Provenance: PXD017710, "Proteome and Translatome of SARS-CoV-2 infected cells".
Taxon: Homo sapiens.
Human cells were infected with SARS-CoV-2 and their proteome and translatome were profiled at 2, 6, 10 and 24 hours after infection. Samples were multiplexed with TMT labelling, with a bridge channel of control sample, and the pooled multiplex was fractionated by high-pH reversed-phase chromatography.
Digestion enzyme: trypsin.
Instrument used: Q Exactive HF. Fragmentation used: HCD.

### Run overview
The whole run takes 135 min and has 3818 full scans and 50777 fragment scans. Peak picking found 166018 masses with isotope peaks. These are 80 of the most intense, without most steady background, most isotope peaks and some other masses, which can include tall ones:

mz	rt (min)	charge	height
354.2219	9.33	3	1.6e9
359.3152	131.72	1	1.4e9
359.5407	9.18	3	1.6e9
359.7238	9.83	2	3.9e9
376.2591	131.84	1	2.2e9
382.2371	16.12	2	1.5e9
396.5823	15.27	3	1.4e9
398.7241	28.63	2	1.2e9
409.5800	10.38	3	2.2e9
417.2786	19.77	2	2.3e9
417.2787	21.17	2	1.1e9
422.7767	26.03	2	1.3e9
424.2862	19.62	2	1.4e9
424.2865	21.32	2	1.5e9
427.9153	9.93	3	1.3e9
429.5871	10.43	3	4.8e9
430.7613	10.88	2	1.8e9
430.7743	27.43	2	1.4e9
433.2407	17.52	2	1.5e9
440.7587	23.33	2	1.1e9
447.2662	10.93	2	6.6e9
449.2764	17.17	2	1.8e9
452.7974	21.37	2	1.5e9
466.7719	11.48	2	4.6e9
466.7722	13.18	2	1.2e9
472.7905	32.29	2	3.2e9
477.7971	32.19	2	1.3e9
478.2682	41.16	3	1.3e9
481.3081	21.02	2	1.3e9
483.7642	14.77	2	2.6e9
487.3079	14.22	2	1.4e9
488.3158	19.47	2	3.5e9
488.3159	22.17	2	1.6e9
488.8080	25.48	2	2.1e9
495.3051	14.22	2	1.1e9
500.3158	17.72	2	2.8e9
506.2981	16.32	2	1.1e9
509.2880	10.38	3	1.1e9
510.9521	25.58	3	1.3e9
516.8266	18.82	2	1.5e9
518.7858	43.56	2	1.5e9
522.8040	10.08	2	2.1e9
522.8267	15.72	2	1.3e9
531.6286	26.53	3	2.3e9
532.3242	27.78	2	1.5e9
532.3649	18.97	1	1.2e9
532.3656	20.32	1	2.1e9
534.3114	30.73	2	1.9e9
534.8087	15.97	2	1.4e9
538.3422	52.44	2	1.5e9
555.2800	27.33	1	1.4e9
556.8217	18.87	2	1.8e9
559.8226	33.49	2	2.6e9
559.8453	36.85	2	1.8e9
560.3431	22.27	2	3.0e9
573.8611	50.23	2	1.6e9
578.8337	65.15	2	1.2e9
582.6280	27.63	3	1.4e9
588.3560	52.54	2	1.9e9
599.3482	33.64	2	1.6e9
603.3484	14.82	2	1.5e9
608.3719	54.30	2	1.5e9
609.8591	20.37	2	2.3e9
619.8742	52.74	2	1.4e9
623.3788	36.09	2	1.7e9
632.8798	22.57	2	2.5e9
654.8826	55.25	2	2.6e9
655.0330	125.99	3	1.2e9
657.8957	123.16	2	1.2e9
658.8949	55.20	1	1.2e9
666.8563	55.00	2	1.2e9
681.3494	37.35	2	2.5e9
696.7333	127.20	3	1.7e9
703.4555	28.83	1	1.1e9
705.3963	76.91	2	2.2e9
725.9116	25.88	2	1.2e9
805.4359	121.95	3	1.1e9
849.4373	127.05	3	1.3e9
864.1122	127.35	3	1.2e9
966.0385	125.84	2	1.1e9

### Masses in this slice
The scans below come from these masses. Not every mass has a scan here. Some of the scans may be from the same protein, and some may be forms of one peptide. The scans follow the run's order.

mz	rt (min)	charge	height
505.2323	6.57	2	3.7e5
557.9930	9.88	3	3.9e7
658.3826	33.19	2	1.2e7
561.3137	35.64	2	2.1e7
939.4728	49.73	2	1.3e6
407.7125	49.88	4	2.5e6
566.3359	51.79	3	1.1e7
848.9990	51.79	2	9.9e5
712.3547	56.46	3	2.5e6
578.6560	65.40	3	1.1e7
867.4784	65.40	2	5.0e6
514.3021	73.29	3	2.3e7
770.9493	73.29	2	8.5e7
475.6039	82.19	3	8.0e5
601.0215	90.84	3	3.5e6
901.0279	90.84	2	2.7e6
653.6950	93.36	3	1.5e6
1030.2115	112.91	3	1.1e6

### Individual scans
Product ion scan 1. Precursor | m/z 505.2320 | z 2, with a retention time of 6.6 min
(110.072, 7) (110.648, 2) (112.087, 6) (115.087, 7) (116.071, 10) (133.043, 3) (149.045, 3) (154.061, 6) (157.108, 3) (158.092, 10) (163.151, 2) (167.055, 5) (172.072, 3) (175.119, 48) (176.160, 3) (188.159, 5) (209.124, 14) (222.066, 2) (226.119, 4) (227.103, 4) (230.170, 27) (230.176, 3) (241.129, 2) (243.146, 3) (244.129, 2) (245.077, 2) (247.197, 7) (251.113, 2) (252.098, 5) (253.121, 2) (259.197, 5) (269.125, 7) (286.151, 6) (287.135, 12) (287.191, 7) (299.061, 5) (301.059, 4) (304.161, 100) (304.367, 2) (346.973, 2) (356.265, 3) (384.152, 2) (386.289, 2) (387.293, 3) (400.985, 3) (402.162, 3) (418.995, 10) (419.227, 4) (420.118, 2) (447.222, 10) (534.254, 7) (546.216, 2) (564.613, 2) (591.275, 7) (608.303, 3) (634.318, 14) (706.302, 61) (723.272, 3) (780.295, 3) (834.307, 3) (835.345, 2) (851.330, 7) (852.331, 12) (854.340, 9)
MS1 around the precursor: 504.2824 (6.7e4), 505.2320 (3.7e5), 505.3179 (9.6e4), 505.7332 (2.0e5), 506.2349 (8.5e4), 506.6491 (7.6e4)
Call: (+229.16)-GC(+57.02)SGDER
Probability correct: 99%
Lower-ranked matches: -
From: Villin-1 (VIL1, P09327)
Assignments:
imm R-NH3 112.09
imm C(cam) 133.04
y1-H2O 157.11
y1-NH3 158.09
y1 175.12
tag ion 230.17
internal DE 245.08
a1 259.20
y2-H2O 286.15
y2-NH3 287.14
b1 287.19
y2 304.16
y3-NH3 402.16
a2 419.23
internal C(+57.02)SGD 420.12
b2 447.22
b3 534.25
y5-NH3 546.22
b4 591.28
b5 706.30
y6 723.27
b6 835.35

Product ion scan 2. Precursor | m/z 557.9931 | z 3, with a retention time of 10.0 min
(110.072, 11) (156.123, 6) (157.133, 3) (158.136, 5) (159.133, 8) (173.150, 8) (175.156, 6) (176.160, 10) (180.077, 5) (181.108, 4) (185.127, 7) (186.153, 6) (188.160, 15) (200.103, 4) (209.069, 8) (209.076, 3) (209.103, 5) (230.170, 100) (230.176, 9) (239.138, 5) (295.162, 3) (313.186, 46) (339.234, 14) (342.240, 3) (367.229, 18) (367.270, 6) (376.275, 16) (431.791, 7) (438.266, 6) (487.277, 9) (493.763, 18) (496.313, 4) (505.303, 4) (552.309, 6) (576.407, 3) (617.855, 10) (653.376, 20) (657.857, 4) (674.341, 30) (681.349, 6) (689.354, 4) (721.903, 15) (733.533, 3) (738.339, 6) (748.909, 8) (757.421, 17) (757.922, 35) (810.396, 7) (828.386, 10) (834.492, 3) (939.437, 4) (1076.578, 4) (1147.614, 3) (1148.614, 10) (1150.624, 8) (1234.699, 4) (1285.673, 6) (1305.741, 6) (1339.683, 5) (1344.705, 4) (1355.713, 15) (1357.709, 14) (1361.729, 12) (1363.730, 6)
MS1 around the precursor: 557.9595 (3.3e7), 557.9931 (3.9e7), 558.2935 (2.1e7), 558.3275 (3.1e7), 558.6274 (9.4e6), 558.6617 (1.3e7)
Call: (+229.16)-HANEEEK(+229.16)K(+229.16)
Probability correct: 99%
Lower-ranked matches: -
From: Villin-1 (VIL1, P09327)
Assignments:
imm H 110.07
tag ion 230.17
a1 339.23
b1 367.23
y2 2+ 367.27
y1 376.28
y3 2+ 431.79
b2 438.27
y4 2+ 496.31
b3 552.31
y6 2+ 617.86
y7 2+ 653.38
b4 681.35
y2 733.53
b5 810.40
b6 939.44
y6 1234.70
y7 1305.74

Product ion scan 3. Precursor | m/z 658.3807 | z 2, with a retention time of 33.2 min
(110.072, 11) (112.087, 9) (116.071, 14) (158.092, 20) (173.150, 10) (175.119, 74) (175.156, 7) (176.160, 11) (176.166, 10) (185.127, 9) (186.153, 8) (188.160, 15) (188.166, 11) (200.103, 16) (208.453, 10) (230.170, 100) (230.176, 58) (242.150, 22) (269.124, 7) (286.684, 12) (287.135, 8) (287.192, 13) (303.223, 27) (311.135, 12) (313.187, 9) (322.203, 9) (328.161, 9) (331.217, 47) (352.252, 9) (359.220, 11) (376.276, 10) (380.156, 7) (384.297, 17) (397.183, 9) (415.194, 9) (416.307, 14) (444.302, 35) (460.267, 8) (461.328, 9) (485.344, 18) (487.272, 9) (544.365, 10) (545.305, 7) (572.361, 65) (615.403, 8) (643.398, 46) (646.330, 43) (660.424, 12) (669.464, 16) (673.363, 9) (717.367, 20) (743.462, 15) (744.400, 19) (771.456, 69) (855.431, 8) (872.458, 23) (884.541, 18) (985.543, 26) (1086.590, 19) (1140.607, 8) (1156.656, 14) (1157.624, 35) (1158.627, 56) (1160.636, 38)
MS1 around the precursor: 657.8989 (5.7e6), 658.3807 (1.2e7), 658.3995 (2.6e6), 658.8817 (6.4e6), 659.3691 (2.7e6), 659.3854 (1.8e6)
Call: (+229.16)-TIQAQLQER
Probability correct: 99%
Lower-ranked matches: -
From: Unconventional myosin-Vb (MYO5B, Q9ULV0)
Assignments:
imm R-NH3 112.09
y1-NH3 158.09
y1 175.12
internal QA 200.10
tag ion 230.17
internal IQ 242.15
y2-NH3 287.14
a1 303.22
internal IQA 313.19
internal QAQ 328.16
b1 331.22
y3-NH3 415.19
a2 416.31
b2 444.30
a3 544.37
y4 545.31
b3 572.36
a4 615.40
b4 643.40
y5 673.36
a5 743.46
y6 744.40
b5 771.46
y7-NH3 855.43
y7 872.46
b6 884.54
y8 985.54

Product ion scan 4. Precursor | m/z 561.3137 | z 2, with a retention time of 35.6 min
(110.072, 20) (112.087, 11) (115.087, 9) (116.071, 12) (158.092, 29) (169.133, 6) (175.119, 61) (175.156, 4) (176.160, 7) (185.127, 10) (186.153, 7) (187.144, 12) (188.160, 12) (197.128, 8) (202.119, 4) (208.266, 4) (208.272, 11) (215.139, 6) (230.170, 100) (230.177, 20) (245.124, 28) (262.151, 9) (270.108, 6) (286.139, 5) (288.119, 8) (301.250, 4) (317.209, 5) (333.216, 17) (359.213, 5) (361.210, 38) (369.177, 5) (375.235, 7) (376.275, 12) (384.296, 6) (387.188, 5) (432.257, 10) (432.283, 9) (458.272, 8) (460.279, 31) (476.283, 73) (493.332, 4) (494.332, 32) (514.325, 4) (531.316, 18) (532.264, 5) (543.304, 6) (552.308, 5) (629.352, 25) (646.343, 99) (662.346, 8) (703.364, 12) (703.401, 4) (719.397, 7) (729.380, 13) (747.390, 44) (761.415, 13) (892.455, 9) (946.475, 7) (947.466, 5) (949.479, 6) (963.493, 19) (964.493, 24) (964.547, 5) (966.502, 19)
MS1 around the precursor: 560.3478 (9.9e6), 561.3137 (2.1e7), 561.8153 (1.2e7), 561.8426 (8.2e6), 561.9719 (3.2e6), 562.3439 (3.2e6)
Call: (+229.16)-MVADTISR
Probability correct: 99%
Lower-ranked matches: -
From: Villin-1 (VIL1, P09327)
Assignments:
imm R-NH3 112.09
y1-NH3 158.09
y1 175.12
internal TI-CO 187.14
internal TI-H2O 197.13
internal TI 215.14
tag ion 230.17
y2-NH3 245.12
y2 262.15
internal ADT-H2O 270.11
internal VAD 286.14
internal ADT 288.12
a1 333.22
b1 361.21
y3 375.24
internal VADT 387.19
a2 432.28
y4-H2O 458.27
b2 460.28
y4 476.28
b3 531.32
prec-H2O 2+ 552.31
b4 646.34
y6 662.35
a5 719.40
b5-H2O 729.38
b5 747.39
y7 761.42

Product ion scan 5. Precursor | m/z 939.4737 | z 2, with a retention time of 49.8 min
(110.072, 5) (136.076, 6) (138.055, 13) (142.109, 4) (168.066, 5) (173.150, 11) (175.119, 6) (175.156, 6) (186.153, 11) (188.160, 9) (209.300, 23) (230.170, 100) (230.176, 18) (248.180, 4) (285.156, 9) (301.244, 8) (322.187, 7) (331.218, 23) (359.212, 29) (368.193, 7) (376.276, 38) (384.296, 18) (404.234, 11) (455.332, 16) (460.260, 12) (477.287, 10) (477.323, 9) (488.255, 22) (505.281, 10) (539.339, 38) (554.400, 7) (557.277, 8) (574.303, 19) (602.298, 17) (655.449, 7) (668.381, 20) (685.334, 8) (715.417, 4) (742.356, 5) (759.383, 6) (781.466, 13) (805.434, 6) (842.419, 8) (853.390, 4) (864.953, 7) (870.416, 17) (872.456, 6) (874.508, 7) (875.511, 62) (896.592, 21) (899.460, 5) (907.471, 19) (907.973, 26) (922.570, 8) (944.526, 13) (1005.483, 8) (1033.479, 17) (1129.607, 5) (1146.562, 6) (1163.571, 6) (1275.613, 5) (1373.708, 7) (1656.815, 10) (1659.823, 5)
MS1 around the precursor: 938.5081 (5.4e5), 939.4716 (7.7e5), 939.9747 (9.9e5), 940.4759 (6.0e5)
Call: (+229.16)-EENM(+15.99)GQYIEYK(+229.16)
Probability correct: 99%
Lower-ranked matches: -
From: 15-hydroxyprostaglandin dehydrogenase [NAD(+)] (HPGD, P15428)
Assignments:
imm Y 136.08
tag ion 230.17
a1 331.22
b1 359.21
y1 376.28
a2 460.26
b2 488.26
y2 539.34
a3 574.30
b3 602.30
y3 668.38
b4-CH4SO 685.33
b5-CH4SO 742.36
y4 781.47
b6-CH4SO 870.42
prec-CH4SO 2+ 907.47
prec-CH4SO 2+ iso1 907.97
y5 944.53
b7-CH4SO 1033.48
y7 1129.61
b8-CH4SO 1146.56
b9-CH4SO 1275.61

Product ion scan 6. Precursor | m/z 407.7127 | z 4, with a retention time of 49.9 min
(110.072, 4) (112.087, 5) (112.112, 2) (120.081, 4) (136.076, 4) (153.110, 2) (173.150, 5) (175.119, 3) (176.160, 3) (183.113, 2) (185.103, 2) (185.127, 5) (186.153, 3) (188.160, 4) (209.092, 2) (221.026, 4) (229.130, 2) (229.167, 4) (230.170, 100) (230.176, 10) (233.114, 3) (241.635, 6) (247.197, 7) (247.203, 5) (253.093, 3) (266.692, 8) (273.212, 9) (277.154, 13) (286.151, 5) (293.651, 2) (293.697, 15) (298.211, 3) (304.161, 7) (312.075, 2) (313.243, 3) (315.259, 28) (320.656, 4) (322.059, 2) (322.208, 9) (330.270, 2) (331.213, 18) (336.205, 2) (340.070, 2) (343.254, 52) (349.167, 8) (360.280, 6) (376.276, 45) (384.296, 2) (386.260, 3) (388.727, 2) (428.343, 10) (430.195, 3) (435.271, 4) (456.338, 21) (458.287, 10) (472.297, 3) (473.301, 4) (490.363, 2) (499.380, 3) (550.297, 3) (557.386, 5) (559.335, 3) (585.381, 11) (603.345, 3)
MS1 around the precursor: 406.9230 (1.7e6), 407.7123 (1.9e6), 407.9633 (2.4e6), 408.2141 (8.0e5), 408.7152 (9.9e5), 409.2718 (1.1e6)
Call: no reliable match

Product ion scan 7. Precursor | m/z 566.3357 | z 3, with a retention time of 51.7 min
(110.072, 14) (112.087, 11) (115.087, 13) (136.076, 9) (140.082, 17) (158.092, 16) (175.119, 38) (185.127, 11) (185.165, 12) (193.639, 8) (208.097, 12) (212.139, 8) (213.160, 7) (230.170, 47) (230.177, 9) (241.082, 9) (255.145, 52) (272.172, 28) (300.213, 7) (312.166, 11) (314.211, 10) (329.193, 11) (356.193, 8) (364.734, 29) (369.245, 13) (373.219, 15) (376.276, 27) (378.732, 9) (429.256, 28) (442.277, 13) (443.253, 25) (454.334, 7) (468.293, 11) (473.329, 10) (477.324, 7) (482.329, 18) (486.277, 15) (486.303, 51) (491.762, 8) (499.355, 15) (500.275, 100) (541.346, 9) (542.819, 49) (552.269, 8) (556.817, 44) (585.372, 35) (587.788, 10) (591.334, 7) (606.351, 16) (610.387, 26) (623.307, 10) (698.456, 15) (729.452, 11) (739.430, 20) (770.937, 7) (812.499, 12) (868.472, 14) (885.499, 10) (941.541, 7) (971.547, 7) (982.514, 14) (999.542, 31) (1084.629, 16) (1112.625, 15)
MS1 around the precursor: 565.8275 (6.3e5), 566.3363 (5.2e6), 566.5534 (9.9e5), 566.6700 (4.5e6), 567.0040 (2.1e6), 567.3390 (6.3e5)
Call: (+229.16)-RLQEENLVITPR
Probability correct: 99%
Lower-ranked matches: -
From: Villin-1 (VIL1, P09327)
Assignments:
imm R-NH3 112.09
y1-NH3 158.09
y1 175.12
internal LV-CO 185.17
b1 2+ 193.64
internal LV 213.16
tag ion 230.17
y2-NH3 255.15
y2 272.17
b3 2+ 314.21
y3-NH3 356.19
y3 373.22
b4 2+ 378.73
b5 2+ 443.25
y4-H2O 468.29
b2-NH3 482.33
y4 486.30
b6-NH3 2+ 491.76
b2 499.36
b6 2+ 500.28
b7 2+ 556.82
y5 585.37
b8 2+ 606.35
b3-NH3 610.39
y6 698.46
b4-NH3 739.43
y7 812.50
b5-NH3 868.47
b5 885.50
y8 941.54
a6 971.55
b6-NH3 982.51
b6 999.54
a7 1084.63
b7 1112.63

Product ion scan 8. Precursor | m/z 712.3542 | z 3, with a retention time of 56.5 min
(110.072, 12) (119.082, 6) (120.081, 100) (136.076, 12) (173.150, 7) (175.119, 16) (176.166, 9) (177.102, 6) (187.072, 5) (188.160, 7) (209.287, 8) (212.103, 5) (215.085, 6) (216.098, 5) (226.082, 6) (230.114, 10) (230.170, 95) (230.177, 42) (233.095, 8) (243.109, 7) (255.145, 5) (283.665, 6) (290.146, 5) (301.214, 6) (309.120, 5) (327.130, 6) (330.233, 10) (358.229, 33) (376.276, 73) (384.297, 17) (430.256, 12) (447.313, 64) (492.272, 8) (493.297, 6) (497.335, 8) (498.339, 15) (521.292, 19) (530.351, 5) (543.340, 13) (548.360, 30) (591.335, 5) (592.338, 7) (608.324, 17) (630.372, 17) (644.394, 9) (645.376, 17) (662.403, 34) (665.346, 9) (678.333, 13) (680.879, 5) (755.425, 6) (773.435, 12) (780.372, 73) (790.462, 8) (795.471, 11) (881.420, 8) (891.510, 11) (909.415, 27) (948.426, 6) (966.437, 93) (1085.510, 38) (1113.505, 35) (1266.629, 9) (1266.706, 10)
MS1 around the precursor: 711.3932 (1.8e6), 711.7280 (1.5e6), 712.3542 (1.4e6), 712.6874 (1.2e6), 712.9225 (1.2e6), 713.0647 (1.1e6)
Call: (+229.16)-QYSGDEGFMTQNTAK(+229.16)
Probability correct: 99%
Lower-ranked matches: -
From: Unconventional myosin-Vb (MYO5B, Q9ULV0)
Assignments:
imm F 120.08
imm Y 136.08
internal EG 187.07
internal TQ-H2O 212.10
internal MT-H2O 215.09
internal NT 216.10
internal TQ 230.11
tag ion 230.17
internal MT 233.10
internal QN 243.11
a1 330.23
b1 358.23
y1 376.28
y2 447.31
a2 493.30
b2 521.29
y3-H2O 530.35
y3 548.36
b3 608.32
y4-H2O 644.39
y4-NH3 645.38
y4 662.40
b4 665.35
y5-NH3 773.44
b5 780.37
y5 790.46
a6 881.42
y6 891.51
b6 909.42
b7-H2O 948.43
b7 966.44
a8 1085.51
b8 1113.51

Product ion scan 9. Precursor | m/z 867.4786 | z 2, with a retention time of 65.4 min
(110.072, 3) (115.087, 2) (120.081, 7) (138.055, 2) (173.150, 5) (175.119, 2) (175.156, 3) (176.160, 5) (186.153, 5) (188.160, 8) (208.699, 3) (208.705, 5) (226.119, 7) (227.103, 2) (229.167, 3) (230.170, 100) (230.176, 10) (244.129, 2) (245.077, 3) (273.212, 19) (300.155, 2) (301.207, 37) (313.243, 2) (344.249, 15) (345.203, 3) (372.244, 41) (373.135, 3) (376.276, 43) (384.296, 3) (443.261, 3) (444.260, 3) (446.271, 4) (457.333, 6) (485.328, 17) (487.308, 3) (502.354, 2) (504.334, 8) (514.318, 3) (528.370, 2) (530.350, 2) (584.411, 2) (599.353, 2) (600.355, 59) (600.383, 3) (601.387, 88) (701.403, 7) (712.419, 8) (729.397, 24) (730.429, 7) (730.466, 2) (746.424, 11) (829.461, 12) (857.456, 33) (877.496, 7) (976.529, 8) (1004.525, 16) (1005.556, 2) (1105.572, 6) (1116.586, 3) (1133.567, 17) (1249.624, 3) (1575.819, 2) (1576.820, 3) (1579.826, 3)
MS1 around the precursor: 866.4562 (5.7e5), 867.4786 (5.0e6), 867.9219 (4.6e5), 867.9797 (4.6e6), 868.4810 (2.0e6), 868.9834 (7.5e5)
Call: (+229.16)-AALDEQFEPQK(+229.16)
Probability correct: 99%
Lower-ranked matches: -
From: 15-hydroxyprostaglandin dehydrogenase [NAD(+)] (HPGD, P15428)
Assignments:
imm F 120.08
internal PQ 226.12
internal EP 227.10
tag ion 230.17
internal DE 245.08
a1 273.21
internal ALD 300.16
b1 301.21
a2 344.25
b2 372.24
internal DEQ 373.14
y1 376.28
a3 457.33
b3 485.33
y2-NH3 487.31
y2 504.33
b4 600.36
y3 601.39
a5 701.40
y4-H2O 712.42
b5 729.40
y4 730.43
a6 829.46
b6 857.46
y5 877.50
a7 976.53
b7 1004.53
y6 1005.56
a8 1105.57
y7-H2O 1116.59
b8 1133.57
y8 1249.62

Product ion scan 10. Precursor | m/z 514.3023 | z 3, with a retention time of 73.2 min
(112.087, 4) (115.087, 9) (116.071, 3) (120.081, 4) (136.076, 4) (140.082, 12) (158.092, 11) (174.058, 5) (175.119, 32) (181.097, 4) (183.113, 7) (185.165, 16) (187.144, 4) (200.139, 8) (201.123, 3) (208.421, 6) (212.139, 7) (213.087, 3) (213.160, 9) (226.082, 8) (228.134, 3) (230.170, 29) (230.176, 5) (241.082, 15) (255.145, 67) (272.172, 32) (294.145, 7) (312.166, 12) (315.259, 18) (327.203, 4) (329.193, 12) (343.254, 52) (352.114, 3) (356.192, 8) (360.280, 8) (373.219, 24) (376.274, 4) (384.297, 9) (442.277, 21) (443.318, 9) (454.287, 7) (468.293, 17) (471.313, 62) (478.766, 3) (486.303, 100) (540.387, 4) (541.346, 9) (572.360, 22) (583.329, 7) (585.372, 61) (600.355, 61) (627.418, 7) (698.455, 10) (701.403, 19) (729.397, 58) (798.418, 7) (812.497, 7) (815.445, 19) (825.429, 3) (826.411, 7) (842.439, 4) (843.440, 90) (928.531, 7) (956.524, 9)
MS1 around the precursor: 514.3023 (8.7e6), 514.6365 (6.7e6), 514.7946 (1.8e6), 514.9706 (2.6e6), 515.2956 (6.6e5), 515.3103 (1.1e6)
Compared with scan 7, the neutral mass is about 156.10 Da lighter. The peaks in common include that scan's y1, y2, y3, y4, y5, y6 and y7. Shifted by that mass: scan 7's b2 to 343.25 (b1 here), b5 to 729.40 (b4 here), b6 to 843.44 (b5 here), b7 to 956.52 (b6 here).
Call: (+229.16)-LQEENLVITPR
Probability correct: 99%
Lower-ranked matches: -
From: Villin-1 (VIL1, P09327)
Assignments:
imm R-NH3 112.09
y1-NH3 158.09
y1 175.12
internal LV-CO 185.17
internal NL-CO 200.14
internal LV 213.16
internal NL 228.13
tag ion 230.17
y2-NH3 255.15
y2 272.17
a1 315.26
internal NLV 327.20
b1 343.25
y3-NH3 356.19
y3 373.22
a2 443.32
b2-NH3 454.29
y4-H2O 468.29
b2 471.31
y4 486.30
a3 572.36
b3-NH3 583.33
y5 585.37
b3 600.36
y6 698.46
a4 701.40
b4 729.40
y7 812.50
a5 815.45
b5-H2O 825.43
b5-NH3 826.41
b5 843.44
a6 928.53
b6 956.52

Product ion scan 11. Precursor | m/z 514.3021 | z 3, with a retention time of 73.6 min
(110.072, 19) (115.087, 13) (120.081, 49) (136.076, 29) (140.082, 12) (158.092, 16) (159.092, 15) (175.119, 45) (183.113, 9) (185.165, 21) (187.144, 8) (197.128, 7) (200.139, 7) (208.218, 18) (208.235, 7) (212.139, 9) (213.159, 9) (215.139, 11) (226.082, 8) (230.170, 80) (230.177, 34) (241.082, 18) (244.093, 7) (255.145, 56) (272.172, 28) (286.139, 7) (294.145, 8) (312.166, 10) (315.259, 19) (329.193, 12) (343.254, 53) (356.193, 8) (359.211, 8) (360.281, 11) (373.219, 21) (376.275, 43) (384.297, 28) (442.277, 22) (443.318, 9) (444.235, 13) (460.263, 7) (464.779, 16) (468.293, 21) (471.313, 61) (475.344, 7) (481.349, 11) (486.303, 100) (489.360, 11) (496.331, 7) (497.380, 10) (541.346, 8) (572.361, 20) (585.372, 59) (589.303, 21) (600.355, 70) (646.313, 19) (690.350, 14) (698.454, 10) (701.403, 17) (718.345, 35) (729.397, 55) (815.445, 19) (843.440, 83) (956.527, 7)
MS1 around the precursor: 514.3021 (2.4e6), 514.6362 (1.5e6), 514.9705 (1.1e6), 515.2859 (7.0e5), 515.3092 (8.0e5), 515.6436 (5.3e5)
Same precursor as scan 10 and at about the same time. Recurring here: that scan's b5, b6, y1, y2, y3, y4, y5 and y6.
Call: (+229.16)-LQEENLVITPR
Probability correct: 99%
Lower-ranked matches: -
From: Villin-1 (VIL1, P09327)
Assignments:
y1-NH3 158.09
y1 175.12
internal LV-CO 185.17
internal IT-CO 187.14
internal IT-H2O 197.13
internal LV 213.16
internal IT 215.14
internal EN-H2O 226.08
tag ion 230.17
internal EN 244.09
y2-NH3 255.15
y2 272.17
a1 315.26
b1 343.25
y3-NH3 356.19
y3 373.22
a2 443.32
y4-H2O 468.29
b2 471.31
y4 486.30
a3 572.36
y5 585.37
b3 600.36
y6 698.45
a4 701.40
b4 729.40
a5 815.45
b5 843.44
b6 956.53

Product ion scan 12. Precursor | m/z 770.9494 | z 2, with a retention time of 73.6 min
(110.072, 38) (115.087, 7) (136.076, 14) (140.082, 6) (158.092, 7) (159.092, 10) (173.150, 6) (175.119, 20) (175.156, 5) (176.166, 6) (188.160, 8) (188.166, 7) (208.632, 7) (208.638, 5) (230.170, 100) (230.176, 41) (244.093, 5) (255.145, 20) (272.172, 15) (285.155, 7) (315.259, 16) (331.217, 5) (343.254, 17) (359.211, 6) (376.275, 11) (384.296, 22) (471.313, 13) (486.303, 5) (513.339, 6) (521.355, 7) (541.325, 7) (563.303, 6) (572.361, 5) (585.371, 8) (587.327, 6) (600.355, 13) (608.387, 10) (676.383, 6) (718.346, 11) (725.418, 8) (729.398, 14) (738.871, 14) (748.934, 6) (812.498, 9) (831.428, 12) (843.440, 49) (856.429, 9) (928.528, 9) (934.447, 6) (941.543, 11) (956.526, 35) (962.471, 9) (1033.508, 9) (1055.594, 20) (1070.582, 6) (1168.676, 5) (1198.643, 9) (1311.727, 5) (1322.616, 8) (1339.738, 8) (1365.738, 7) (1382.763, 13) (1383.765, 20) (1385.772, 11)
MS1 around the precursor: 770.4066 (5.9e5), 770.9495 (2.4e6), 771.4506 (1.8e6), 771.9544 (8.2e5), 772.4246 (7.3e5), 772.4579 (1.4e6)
The same neutral mass as scan 11, in a different charge state and at about the same time. The peaks in common include that scan's b3, b4, b5, b6, y1, y2, y4 and y5.
Call: (+229.16)-LQEENLVITPR
Probability correct: 99%
Lower-ranked matches: -
From: Villin-1 (VIL1, P09327)
Assignments:
y1-NH3 158.09
y1 175.12
tag ion 230.17
y2-NH3 255.15
y2 272.17
a1 315.26
b1 343.25
b2 471.31
y4 486.30
a3 572.36
y5 585.37
b3 600.36
b4 729.40
y7 812.50
b5 843.44
a6 928.53
y8 941.54
b6 956.53
b7 1055.59
y9 1070.58
b8 1168.68
y10 1198.64

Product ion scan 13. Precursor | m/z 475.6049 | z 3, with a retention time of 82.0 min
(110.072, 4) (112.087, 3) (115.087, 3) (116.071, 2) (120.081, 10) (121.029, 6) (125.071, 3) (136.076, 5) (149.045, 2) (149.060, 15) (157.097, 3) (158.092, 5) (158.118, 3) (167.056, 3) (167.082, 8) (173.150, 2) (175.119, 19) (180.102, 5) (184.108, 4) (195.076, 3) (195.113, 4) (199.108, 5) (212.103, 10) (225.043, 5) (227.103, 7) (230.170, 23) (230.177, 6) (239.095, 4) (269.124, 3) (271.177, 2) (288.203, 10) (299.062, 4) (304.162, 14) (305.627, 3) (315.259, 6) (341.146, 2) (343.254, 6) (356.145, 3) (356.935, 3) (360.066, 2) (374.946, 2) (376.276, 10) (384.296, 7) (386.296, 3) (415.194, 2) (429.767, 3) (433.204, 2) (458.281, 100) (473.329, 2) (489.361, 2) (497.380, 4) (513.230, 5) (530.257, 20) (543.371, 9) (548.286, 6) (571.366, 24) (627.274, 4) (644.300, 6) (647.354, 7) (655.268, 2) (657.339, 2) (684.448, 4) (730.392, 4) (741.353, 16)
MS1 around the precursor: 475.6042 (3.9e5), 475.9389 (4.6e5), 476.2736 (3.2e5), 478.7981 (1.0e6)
Call: (+229.16)-IDIIPNPQ(+0.98)ER
Probability correct: 99%
Lower-ranked matches: -
From: Heat shock protein HSP 90-beta (HSP90AB1, P08238) (or a close relative)
Assignments:
imm R-NH3 112.09
y1-NH3 158.09
y1 175.12
internal PN-CO 184.11
internal PQ(+0.98)-CO 199.11
internal PN 212.10
internal PQ(+0.98) 227.10
tag ion 230.17
y2 304.16
a1 315.26
internal NPQ(+0.98) 341.15
b1 343.25
internal PQ(+0.98)E 356.15
y3-H2O 415.19
y3 433.20
b2 458.28
y4-NH3 513.23
y4 530.26
a3 543.37
b3 571.37
y5-NH3 627.27
y5 644.30
b4 684.45
y6 741.35

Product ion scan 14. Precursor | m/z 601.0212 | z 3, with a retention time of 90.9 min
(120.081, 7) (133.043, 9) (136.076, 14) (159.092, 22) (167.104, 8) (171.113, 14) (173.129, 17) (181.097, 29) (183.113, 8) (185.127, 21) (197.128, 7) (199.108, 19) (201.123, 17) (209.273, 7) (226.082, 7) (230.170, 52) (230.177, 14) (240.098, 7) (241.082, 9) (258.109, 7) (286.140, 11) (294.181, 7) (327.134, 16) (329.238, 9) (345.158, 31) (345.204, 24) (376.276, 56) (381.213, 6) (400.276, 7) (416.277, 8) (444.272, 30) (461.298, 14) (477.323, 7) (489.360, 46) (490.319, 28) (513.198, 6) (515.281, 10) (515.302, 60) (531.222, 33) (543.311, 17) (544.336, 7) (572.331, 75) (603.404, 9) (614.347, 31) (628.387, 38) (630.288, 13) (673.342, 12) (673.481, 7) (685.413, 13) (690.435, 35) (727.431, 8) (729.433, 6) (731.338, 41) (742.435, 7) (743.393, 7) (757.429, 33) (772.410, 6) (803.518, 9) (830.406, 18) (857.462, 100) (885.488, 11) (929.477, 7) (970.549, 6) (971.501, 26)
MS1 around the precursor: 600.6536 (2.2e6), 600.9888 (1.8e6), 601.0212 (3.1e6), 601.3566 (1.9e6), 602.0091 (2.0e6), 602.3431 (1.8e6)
Call: (+229.16)-VADLEQENALLK(+229.16)
Probability correct: 99%
Lower-ranked matches: -
From: Unconventional myosin-Vb (MYO5B, Q9ULV0)
Assignments:
tag ion 230.17
b1 329.24
y1 376.28
b2 400.28
y2 489.36
b3 515.30
b4 628.39
y4 673.48
a5 729.43
b5 757.43
b6 885.49

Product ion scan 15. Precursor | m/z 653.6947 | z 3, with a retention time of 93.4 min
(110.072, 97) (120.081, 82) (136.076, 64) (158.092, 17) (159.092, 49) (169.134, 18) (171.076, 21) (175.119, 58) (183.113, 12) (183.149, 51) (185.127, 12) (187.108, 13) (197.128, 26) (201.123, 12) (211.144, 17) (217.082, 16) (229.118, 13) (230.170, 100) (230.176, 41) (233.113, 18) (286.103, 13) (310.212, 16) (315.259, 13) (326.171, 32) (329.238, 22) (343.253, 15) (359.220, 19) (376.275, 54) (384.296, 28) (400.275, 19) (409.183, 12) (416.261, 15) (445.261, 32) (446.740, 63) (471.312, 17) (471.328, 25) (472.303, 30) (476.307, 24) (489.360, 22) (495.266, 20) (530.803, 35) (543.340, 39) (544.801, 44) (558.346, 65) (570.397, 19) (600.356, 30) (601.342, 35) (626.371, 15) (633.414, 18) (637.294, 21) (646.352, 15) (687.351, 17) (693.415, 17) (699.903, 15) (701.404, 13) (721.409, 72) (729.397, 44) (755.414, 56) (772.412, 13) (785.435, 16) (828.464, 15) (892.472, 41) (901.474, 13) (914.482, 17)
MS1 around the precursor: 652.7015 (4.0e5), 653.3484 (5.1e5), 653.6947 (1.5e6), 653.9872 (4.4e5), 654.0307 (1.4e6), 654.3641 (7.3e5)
Call: (+229.16)-LQEEVESLRTELQR
Probability correct: 90%
Lower-ranked matches: -
From: Unconventional myosin-Vb (MYO5B, Q9ULV0)
Assignments:
y1-NH3 158.09
y1 175.12
tag ion 230.17
a1 315.26
b1 343.25
y3 416.26
b2 471.31
b3 600.36
y5 646.35
a4 701.40
b4 729.40
b11 2+ 772.41
b5 828.46

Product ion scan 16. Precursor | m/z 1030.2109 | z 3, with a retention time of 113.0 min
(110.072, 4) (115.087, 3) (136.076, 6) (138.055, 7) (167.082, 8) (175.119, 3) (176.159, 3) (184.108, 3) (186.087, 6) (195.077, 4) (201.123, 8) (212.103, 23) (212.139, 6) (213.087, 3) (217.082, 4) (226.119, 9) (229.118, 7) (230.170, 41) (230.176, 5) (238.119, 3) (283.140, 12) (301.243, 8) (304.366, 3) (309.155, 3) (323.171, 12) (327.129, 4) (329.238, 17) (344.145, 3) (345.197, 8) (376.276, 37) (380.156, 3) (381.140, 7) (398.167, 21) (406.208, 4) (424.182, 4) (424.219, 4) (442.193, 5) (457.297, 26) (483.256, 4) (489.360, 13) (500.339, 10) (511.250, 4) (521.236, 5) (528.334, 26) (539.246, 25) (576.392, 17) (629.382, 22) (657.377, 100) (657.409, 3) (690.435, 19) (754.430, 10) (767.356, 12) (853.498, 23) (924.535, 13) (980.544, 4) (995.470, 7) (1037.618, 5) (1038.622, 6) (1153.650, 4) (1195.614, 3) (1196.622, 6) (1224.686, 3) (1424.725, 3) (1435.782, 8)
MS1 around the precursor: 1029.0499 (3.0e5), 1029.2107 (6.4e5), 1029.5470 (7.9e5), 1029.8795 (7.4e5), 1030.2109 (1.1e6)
Call: (+229.16)-VQAEPPQTDIDLDPNADLAYNSLK(+229.16) selected as M+3
Probability correct: 90%
Lower-ranked matches: (+229.16)-VQAEPPQTDIDLDPN(+0.98)ADLAYNSLK(+229.16) selected as M+2 10%
A deamidated peptide is hard to tell from a heavier isotope of the unmodified one.
From: Unconventional myosin-Vb (MYO5B, Q9ULV0)
Assignments (first sequence):
imm Y 136.08
internal PN-CO 184.11
internal NA 186.09
internal SL 201.12
internal PN 212.10
internal DP 213.09
internal TD 217.08
internal PQ 226.12
internal DI 229.12
tag ion 230.17
internal PNA 283.14
a1 301.24
internal PPQ 323.17
internal DPN 327.13
b1 329.24
internal DID 344.15
y1 376.28
internal DPNA 398.17
internal PPQT 424.22
internal PQTD 442.19
b2 457.30
y2 489.36
a3 500.34
internal PNADL 511.25
b3 528.33
internal PPQTD 539.25
y3 576.39
a4 629.38
b4 657.38
y4 690.44
b5 754.43
y5 853.50
y6 924.54
y7 1037.62
y7 iso1 1038.62
b9 1195.61
b9 iso1 1196.62

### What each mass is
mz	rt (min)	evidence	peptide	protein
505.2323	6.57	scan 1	(+229.16)-GC(+57.02)SGDER	VIL1
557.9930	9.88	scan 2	(+229.16)-HANEEEK(+229.16)K(+229.16)	VIL1
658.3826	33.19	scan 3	(+229.16)-TIQAQLQER	MYO5B
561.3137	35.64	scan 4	(+229.16)-MVADTISR	VIL1
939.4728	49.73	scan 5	(+229.16)-EENM(+15.99)GQYIEYK(+229.16)	HPGD
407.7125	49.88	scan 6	not assigned	-
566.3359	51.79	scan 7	(+229.16)-RLQEENLVITPR	VIL1
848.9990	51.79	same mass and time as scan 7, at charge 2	(+229.16)-RLQEENLVITPR	VIL1
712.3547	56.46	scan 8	(+229.16)-QYSGDEGFMTQNTAK(+229.16)	MYO5B
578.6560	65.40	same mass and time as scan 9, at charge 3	(+229.16)-AALDEQFEPQK(+229.16)	HPGD
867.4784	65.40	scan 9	(+229.16)-AALDEQFEPQK(+229.16)	HPGD
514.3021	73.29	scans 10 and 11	(+229.16)-LQEENLVITPR	VIL1
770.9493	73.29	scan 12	(+229.16)-LQEENLVITPR	VIL1
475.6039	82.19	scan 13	(+229.16)-IDIIPNPQ(+0.98)ER	HSP90AB1 (or a close relative)
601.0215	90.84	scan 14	(+229.16)-VADLEQENALLK(+229.16)	MYO5B
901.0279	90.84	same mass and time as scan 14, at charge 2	(+229.16)-VADLEQENALLK(+229.16)	MYO5B
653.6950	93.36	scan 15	(+229.16)-LQEEVESLRTELQR	MYO5B
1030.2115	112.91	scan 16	(+229.16)-VQAEPPQTDIDLDPNADLAYNSLK(+229.16) selected as M+3	MYO5B

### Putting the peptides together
- Scans 1, 2, 4, 7, 10, 11 and 12: 5 peptides of Villin-1 (VIL1, P09327). These scans cover residues 561-567, 572-579, 609-620 and 665-672 of its 827 residues.
- Scans 3, 8, 14, 15 and 16: 5 peptides of Unconventional myosin-Vb (MYO5B, Q9ULV0). These scans cover residues 981-994, 1017-1028, 1178-1201, 1562-1576 and 1796-1804 of its 1848 residues.
- Scans 5 and 9: 2 peptides of 15-hydroxyprostaglandin dehydrogenase [NAD(+)] (HPGD, P15428). These scans cover residues 47-57 and 197-207 of its 266 residues.